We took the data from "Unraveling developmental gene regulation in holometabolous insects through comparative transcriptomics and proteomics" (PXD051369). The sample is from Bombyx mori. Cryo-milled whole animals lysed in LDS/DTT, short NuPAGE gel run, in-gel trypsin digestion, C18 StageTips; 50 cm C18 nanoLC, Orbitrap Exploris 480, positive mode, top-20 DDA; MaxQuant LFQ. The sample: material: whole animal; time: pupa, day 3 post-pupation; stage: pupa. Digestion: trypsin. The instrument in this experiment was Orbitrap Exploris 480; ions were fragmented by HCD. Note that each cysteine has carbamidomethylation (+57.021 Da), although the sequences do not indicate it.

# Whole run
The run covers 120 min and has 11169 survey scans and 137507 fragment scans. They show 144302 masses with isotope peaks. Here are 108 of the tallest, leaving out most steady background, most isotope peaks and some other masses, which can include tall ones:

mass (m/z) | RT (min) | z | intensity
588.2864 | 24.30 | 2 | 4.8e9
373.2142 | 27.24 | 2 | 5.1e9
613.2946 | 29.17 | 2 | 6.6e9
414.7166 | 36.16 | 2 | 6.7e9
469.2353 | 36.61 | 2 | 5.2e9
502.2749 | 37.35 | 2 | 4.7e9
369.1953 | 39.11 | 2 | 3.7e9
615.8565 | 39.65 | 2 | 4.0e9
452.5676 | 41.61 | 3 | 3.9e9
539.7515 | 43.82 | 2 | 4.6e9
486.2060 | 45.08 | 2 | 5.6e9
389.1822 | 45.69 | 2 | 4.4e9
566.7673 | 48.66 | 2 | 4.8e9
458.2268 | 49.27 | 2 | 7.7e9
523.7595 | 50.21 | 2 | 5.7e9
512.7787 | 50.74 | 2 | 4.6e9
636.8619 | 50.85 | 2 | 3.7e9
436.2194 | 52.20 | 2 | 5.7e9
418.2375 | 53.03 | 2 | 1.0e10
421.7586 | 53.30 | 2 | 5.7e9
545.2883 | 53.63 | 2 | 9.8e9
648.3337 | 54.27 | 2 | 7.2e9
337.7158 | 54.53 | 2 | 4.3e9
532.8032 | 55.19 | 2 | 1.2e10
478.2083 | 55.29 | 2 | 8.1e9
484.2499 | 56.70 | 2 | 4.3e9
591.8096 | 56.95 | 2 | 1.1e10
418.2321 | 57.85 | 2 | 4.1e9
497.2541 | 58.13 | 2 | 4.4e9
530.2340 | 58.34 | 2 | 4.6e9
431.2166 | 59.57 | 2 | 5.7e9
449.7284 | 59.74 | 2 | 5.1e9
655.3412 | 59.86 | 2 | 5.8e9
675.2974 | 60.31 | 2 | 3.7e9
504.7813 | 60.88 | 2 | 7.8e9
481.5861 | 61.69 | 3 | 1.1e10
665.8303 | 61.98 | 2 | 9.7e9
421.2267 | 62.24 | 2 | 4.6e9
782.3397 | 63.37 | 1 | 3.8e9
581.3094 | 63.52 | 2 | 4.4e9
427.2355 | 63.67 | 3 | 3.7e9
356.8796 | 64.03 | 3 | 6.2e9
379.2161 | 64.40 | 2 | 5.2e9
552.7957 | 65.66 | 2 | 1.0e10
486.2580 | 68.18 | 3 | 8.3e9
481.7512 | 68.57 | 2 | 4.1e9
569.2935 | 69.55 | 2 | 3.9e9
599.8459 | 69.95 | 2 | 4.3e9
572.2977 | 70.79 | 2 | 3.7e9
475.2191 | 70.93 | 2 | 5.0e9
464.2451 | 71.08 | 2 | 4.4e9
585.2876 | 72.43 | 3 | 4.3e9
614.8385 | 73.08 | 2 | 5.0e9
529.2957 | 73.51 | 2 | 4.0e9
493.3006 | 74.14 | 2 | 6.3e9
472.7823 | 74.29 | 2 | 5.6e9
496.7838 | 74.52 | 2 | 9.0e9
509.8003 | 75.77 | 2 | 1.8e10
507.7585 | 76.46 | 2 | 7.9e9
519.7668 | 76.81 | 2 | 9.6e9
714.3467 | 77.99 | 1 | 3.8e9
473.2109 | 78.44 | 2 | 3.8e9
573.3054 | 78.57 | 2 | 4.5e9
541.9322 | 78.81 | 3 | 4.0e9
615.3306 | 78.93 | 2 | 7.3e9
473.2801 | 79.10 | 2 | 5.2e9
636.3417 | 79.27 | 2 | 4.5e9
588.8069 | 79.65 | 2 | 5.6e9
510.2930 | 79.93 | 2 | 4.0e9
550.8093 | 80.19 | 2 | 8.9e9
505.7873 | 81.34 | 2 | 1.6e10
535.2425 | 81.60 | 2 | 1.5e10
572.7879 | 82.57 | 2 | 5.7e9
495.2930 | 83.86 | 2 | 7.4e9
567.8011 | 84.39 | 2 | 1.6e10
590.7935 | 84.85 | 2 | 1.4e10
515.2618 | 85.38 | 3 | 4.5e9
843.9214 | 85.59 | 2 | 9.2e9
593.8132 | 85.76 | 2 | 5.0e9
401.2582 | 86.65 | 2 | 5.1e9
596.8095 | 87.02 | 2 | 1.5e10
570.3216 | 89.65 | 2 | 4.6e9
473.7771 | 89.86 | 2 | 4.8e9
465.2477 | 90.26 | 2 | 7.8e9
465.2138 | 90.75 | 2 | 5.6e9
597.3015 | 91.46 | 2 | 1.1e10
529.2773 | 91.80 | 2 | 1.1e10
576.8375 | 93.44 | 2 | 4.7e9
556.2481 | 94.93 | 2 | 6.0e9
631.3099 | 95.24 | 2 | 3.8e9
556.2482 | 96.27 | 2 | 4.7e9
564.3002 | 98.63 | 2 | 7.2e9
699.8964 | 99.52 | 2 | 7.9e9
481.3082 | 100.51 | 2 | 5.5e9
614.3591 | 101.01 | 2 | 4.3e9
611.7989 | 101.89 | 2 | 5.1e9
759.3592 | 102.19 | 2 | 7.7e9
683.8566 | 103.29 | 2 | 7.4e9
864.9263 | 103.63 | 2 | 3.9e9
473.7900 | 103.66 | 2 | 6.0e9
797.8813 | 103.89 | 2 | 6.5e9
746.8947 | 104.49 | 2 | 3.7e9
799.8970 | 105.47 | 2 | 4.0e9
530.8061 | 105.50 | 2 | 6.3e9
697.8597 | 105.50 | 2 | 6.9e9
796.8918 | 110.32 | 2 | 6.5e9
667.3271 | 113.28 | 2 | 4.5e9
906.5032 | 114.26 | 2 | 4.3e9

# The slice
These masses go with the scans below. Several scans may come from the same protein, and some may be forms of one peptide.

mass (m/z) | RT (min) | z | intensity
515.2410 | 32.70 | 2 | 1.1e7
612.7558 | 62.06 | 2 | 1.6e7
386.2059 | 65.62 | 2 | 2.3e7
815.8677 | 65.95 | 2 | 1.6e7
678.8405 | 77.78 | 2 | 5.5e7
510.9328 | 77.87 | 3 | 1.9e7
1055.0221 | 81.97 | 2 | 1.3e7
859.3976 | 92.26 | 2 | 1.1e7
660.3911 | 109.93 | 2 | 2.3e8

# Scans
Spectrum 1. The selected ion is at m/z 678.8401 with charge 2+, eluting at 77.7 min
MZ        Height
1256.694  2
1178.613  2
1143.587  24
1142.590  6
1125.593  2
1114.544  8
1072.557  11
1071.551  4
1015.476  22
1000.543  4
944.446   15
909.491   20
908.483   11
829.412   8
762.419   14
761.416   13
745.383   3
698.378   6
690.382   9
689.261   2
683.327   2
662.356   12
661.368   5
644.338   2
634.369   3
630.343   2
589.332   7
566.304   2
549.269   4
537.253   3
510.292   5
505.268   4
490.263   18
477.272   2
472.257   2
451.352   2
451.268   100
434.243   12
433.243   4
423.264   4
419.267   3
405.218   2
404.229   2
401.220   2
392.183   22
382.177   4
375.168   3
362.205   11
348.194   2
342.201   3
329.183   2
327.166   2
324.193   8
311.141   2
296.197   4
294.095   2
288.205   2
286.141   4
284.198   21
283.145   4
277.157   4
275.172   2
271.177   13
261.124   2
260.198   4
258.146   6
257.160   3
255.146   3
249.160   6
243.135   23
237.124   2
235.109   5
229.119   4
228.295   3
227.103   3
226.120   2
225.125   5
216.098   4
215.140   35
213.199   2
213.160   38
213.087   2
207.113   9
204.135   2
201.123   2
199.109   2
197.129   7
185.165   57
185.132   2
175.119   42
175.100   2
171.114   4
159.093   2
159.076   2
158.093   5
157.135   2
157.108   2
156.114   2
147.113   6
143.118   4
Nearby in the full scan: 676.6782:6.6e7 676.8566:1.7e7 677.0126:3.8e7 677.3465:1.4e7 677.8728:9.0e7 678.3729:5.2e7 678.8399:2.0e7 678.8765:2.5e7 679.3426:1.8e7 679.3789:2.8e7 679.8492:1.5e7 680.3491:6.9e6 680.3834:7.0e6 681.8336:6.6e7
Proposed peptides:
1) ELVADMSTSYIK: confident
Peaks accounted for:
ion	m/z
y1	147.11
y2	260.20
y3	423.26
y4	510.29
y6	698.38
y7	829.41
y8	944.45
y9	1015.48
y10	1114.54
b2	243.14
b3	342.20
y10-NH3²⁺	549.27
b2-H2O	225.13
b3-H2O	324.19
a2	215.14
Probable co-eluting peptide: VIAYFATVGASQK [z=2] - b2 213.16, y2 275.17, b3 284.20, y3 362.21, y4 433.24, y5 490.26, y6 589.33, y7 690.38, y8 761.42, y9 908.48, y10 1071.55, y11 1142.59

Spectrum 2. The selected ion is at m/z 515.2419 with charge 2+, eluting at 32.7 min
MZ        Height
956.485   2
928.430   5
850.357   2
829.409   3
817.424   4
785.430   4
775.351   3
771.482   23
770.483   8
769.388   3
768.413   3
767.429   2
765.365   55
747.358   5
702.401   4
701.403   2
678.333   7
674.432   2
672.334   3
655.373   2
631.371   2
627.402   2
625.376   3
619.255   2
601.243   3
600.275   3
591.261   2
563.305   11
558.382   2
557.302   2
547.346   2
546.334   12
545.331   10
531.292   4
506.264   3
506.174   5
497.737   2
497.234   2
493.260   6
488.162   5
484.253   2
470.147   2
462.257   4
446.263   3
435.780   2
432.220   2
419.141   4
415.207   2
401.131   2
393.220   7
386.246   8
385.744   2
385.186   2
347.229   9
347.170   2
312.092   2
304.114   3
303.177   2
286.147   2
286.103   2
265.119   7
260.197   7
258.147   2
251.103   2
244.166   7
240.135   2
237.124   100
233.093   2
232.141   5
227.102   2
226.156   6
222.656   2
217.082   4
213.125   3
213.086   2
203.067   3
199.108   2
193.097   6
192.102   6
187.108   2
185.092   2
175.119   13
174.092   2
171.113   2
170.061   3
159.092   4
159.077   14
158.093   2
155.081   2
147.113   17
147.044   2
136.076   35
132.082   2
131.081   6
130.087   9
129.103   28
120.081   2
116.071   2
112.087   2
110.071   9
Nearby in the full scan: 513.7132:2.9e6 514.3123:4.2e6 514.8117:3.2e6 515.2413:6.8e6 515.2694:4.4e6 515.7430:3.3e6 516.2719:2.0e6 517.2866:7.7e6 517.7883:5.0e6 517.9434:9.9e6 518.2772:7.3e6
Proposed peptides:
1) TYSDTDSLK: confident
Peaks accounted for:
ion	m/z
y1	147.11
y2	260.20
y3	347.23
y4	462.26
y5	563.31
y6	678.33
y7	765.37
y8	928.43
b2	265.12
y1-H2O	129.10
y1-NH3	130.09
y7-H2O	747.36
a2	237.12
int(SD)	203.07
int(DT)	217.08
int(YS-H2O)	233.09
int(YS)	251.10
int(SDT-H2O)	286.10
int(SDT)	304.11
int(SDTD)	419.14
immonium Y	136.08

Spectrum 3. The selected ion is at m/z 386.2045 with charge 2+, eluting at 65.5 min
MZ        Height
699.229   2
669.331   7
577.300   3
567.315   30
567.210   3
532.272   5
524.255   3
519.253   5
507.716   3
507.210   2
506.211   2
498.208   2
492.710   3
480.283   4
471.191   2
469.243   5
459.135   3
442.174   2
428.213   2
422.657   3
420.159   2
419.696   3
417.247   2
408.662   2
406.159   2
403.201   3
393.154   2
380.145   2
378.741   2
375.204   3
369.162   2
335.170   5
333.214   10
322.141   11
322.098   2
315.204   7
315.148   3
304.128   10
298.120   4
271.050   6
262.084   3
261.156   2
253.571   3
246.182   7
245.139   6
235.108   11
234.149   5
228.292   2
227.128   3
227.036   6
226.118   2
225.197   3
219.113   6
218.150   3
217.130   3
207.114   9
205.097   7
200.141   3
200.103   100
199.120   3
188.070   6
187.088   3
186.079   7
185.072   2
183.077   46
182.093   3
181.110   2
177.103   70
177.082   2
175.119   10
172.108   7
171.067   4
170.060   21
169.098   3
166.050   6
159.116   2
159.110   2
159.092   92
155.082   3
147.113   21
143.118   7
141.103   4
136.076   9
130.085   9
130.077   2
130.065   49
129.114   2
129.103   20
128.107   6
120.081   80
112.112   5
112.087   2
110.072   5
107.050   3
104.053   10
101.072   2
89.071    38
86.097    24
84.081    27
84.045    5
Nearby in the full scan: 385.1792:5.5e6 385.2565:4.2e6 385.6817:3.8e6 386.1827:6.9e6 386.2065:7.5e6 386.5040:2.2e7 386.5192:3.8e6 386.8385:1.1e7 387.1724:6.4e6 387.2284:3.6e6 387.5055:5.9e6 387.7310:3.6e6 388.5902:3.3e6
Proposed peptides:
1) GFSFSVK: likely
Peaks accounted for:
ion	m/z
y1	147.11
y2	246.18
y3	333.21
y4	480.28
y5	567.32
b2	205.10
y1-H2O	129.10
y1-NH3	130.09
y3-H2O	315.20
b2-H2O	187.09
a2	177.10
int(SFS-H2O)	304.13
int(SFS)	322.14
immonium K-NH3	84.08
immonium F	120.08

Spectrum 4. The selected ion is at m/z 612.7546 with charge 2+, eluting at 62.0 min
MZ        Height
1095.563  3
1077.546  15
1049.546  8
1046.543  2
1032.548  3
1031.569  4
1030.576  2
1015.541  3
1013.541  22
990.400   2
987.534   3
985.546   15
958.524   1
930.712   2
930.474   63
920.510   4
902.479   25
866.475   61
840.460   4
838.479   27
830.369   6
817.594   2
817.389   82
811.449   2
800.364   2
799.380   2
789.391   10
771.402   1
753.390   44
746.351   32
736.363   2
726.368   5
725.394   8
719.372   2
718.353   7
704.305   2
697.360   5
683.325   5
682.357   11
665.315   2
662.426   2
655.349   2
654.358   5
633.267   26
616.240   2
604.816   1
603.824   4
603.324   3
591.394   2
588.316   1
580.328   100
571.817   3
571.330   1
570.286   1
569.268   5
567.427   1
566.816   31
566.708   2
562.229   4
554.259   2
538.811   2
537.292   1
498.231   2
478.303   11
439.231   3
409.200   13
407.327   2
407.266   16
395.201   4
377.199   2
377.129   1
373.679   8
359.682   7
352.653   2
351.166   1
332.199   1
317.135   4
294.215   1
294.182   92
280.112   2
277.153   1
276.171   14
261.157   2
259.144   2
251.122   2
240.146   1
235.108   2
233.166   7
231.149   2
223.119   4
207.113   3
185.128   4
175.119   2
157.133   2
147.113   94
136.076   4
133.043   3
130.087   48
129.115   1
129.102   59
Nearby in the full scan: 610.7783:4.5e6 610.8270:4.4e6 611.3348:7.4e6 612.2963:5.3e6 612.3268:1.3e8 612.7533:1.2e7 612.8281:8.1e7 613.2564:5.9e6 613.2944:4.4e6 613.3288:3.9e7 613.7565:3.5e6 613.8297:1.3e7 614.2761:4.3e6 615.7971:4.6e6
Proposed peptides:
1) FSCFEDYTR: likely
Peaks accounted for:
ion	m/z
y1	175.12
y3	439.23
y4	554.26
y6	830.37
y7	990.40
b2	235.11
y2-NH3	259.14
b3-H2O	377.13
a2	207.11
immonium R	129.12
immonium C(cam)	133.04
immonium Y	136.08

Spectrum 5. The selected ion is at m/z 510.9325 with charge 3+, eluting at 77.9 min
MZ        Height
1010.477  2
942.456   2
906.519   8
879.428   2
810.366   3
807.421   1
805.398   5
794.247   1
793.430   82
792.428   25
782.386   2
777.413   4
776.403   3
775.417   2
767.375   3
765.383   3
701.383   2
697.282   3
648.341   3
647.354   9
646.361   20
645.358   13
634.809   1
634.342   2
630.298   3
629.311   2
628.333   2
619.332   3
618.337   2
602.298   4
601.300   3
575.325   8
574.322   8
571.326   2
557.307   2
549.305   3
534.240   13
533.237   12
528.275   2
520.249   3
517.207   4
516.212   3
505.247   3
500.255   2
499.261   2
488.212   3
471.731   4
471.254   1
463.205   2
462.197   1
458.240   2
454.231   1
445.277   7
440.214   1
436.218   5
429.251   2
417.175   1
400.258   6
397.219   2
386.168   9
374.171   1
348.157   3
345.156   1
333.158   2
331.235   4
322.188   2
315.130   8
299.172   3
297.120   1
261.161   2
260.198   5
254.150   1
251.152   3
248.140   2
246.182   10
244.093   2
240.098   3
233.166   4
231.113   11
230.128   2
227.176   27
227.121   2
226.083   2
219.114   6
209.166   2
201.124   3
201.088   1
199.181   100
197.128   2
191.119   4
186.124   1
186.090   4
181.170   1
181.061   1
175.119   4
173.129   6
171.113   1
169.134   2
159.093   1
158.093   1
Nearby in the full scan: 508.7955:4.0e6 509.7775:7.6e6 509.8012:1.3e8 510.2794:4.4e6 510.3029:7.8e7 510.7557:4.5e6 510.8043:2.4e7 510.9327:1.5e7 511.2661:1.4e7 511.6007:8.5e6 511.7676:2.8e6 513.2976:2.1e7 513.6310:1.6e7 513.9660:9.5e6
Proposed peptides:
1) QFSILHSEDLDVK: probable
Peaks accounted for:
ion	m/z
y2	246.18
y7	805.40
y9²⁺	528.28
y11²⁺	628.33
y11-H2O²⁺	619.33
b3-H2O	345.16
b4-H2O	458.24
b5-H2O	571.33
b9-H2O²⁺	520.25
a2	248.14
Probable co-eluting peptide: LIFAENAIK [z=2] - b2 227.18, y2 260.20, y3 331.24, y4 445.28, b5 574.32, y6 645.36, y7 792.43

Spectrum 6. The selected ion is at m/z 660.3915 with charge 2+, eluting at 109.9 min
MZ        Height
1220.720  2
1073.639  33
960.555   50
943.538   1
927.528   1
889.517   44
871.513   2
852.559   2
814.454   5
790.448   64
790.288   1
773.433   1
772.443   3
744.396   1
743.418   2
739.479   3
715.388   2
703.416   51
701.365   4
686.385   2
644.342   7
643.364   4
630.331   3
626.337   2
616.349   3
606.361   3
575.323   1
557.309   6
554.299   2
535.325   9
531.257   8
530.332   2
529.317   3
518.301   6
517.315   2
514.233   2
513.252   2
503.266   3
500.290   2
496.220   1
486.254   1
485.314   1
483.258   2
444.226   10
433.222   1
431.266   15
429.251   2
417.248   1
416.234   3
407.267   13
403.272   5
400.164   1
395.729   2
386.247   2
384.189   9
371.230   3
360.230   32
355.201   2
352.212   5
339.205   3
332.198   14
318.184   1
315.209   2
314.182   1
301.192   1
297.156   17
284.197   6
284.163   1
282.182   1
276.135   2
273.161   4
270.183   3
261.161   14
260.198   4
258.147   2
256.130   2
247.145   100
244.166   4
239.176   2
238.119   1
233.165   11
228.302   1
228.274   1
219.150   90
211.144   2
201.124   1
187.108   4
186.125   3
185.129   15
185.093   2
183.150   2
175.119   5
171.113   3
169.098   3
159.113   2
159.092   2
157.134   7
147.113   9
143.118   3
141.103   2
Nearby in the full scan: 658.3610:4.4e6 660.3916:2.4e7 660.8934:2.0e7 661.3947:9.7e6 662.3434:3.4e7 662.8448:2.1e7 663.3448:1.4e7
Proposed peptides:
1) VFLAVSPAQFLK: confident
Peaks accounted for:
ion	m/z
y1	147.11
y2	260.20
y3	407.27
y4	535.33
y5	606.36
y6	703.42
y6²⁺	352.21
y7	790.45
y7²⁺	395.73
y8	889.52
y9	960.56
y10	1073.64
b2	247.15
b3	360.23
b4	431.27
b5	530.33
y4-H2O	517.32
y4-NH3	518.30
y6-NH3	686.39
y7-H2O	772.44
y8-H2O	871.51
a2	219.15
a4	403.27
int(PA-CO)	141.10
int(AV-CO)	143.12
int(LA-CO)	157.13
int(VS-CO)	159.11
int(PA)	169.10
int(AV)	171.11
int(SP)	185.09
int(LA)	185.13
int(VS)	187.11
int(FL-CO)	233.17
int(SPA-H2O)	238.12
int(SPA)	256.13
int(AVS)	258.15
int(FL)	261.16
int(QF)	276.14
int(VSP)	284.16
int(LAV)	284.20
int(PAQ)	297.16
int(FLA)	332.20
int(AVSP)	355.20
int(LAVS)	371.23
int(SPAQ)	384.19
int(PAQF)	444.23
int(PAQFL)	557.31

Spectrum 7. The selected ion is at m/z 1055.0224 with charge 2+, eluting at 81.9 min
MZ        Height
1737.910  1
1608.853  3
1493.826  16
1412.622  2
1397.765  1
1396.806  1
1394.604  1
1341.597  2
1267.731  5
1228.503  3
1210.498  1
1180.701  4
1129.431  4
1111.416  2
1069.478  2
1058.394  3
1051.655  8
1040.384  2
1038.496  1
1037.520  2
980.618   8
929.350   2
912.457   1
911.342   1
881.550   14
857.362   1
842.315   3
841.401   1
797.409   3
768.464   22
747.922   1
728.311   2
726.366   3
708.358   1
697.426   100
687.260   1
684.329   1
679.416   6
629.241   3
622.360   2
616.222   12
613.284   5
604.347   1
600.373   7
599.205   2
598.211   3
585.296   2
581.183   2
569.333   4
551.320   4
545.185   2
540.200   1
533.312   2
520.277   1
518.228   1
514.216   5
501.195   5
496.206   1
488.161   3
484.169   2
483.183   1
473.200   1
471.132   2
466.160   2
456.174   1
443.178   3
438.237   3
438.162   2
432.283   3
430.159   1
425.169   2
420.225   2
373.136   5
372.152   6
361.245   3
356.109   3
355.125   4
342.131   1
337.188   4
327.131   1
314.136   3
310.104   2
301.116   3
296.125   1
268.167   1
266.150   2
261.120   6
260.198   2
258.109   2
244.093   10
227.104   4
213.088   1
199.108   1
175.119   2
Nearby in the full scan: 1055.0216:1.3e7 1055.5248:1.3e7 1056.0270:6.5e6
Proposed peptides:
1) AGDQEDPESEAVLAPPAATLK: confident
Peaks accounted for:
ion	m/z
y2	260.20
y3	361.25
y4	432.28
y6	600.37
y7	697.43
y8	768.46
y9	881.55
y10	980.62
y11	1051.66
y12	1180.70
y13	1267.73
y15	1493.83
y16	1608.85
y17	1737.91
b3	244.09
b4	372.15
b5	501.20
b6	616.22
b8	842.32
b9	929.35
b10	1058.39
b11	1129.43
b12	1228.50
b14	1412.62
y7-H2O	679.42
b4-NH3	355.13
b5-H2O	483.18
b5-NH3	484.17
b6-H2O	598.21
b9-H2O	911.34
b10-H2O	1040.38
b11-H2O	1111.42
b12-H2O	1210.50
b14-H2O	1394.60
a5	473.20
int(PE-CO)	199.11
int(DP)	213.09
int(PE)	227.10
int(QE)	258.11
int(APP)	266.15
int(PES-H2O)	296.13
int(GDQ)	301.12
int(PES)	314.14
int(APPA)	337.19
int(EDP)	342.13
int(DQE)	373.14
int(GDQE)	430.16
int(PPAAT)	438.24
int(PESE)	443.18
int(DQED)	488.16
int(PESEA)	514.22
int(PPAATL)	551.32
int(PESEAV)	613.28

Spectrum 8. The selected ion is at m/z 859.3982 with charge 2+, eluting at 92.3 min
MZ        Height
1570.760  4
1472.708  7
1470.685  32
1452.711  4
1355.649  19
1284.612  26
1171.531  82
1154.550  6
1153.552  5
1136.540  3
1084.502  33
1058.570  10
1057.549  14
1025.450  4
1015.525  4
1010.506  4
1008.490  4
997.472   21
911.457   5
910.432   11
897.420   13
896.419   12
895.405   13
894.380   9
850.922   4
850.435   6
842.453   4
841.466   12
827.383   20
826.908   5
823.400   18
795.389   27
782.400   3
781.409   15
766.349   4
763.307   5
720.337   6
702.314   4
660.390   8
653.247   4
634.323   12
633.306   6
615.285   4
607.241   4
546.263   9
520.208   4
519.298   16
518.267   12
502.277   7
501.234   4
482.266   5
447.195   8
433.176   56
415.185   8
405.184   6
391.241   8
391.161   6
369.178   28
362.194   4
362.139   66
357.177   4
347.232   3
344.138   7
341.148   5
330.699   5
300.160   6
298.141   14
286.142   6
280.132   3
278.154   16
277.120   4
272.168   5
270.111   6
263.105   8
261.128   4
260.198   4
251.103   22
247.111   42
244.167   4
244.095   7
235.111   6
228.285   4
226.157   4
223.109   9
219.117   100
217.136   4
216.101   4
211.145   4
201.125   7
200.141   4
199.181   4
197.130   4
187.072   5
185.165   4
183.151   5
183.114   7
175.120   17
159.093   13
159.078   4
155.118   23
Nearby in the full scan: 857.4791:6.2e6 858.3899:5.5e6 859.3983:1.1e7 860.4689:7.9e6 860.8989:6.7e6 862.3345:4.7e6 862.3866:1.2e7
Proposed peptides:
1) M[Oxidation]VDALSSSEFDQIMK at M+1: confident
Peaks accounted for:
ion	m/z
y2	278.15
y3	391.24
y4	519.30
y5	634.32
y7	910.43
y8	997.47
y9	1084.50
y10	1171.53
y11	1284.61
y12	1355.65
y13	1470.69
b2	247.11
b3	362.14
b4	433.18
b5	546.26
y2-NH3	261.13
y4-NH3	502.28
b2-CH4SO	183.11
b3-CH4SO	298.14
b4-CH4SO	369.18
b5-CH4SO	482.27
b6-H2O	615.29
b7-H2O	702.31
a2	219.12
a4	405.18
a5	518.27
int(DA-CO)	159.08
int(DA)	187.07
int(LS)	201.13
int(FD-CO)	235.11
int(DQ)	244.10
int(FD)	263.11
int(EF)	277.12
int(VDA)	286.14
int(DQI)	357.18
int(FDQ)	391.16
int(EFDQ)	520.21

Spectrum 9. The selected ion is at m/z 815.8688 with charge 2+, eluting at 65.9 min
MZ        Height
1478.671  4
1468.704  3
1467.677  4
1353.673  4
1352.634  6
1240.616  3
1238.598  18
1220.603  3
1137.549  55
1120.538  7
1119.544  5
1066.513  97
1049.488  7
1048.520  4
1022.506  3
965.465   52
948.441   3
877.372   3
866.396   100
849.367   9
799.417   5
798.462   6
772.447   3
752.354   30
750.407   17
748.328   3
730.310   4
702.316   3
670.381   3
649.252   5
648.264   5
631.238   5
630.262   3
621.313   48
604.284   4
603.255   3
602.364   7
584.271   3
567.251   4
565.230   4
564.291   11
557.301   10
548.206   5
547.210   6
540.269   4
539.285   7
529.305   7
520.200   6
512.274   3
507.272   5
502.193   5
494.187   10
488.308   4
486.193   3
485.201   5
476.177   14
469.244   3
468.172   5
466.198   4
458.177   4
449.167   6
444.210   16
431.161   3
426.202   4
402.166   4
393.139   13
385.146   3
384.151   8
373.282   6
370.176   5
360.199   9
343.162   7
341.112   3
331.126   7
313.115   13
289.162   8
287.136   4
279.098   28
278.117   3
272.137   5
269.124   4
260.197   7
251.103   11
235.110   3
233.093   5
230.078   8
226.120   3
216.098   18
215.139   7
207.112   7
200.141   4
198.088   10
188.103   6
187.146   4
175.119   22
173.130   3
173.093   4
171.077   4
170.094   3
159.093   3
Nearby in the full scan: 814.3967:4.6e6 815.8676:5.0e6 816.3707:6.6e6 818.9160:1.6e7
Proposed peptides:
1) YDNTATVNMGGFANR: confident
Peaks accounted for:
ion	m/z
y1	175.12
y2	289.16
y3	360.20
y4	507.27
y5	564.29
y6	621.31
y7	752.35
y8	866.40
y9	965.47
y10	1066.51
y11	1137.55
y12	1238.60
y13	1352.63
y14	1467.68
b2	279.10
b3	393.14
b4	494.19
b5	565.23
y2-NH3	272.14
y6-NH3	604.28
y8-NH3	849.37
y9-NH3	948.44
y10-NH3	1049.49
y11-H2O	1119.54
y11-NH3	1120.54
y12-H2O	1220.60
b4-H2O	476.18
b5-H2O	547.21
b5-NH3	548.21
b6-H2O	648.26
b6-NH3	649.25
a2	251.10
a4	466.20
int(TA)	173.09
int(NT-CO)	188.10
int(NT-H2O)	198.09
int(NT)	216.10
int(DN)	230.08
int(NTA-H2O)	269.12
int(NTA)	287.14
int(DNT-H2O)	313.12
int(DNT)	331.13
int(DNTA)	402.17

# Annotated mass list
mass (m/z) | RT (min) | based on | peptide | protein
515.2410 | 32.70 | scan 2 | TYSDTDSLK | CUB domain-containing protein (A0A8R1WLD9)
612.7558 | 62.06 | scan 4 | FSCFEDYTR (uncertain) | CUB domain-containing protein (A0A8R1WLD9), if the peptide is right
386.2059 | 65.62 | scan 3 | GFSFSVK (uncertain) | CUB domain-containing protein (A0A8R1WLD9), if the peptide is right
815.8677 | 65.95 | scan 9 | YDNTATVNMGGFANR | CUB domain-containing protein (A0A8R1WLD9)
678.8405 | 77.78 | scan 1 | ELVADMSTSYIK | CUB domain-containing protein (A0A8R1WLD9)
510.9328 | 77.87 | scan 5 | QFSILHSEDLDVK | CUB domain-containing protein (A0A8R1WLD9)
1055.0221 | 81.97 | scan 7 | AGDQEDPESEAVLAPPAATLK | CUB domain-containing protein (A0A8R1WLD9)
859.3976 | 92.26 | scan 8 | M[Oxidation]VDALSSSEFDQIMK at M+1 | CUB domain-containing protein (A0A8R1WLD9)
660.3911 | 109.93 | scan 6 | VFLAVSPAQFLK | CUB domain-containing protein (A0A8R1WLD9)

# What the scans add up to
- Scans 1, 2, 5, 6, 7, 8 and 9: 7 peptides of CUB domain-containing protein (A0A8R1WLD9). These scans cover residues 363-390, 521-553, 560-571, 697-705 and 737-751 of its 786 residues. Scans 3 and 4 may belong here too.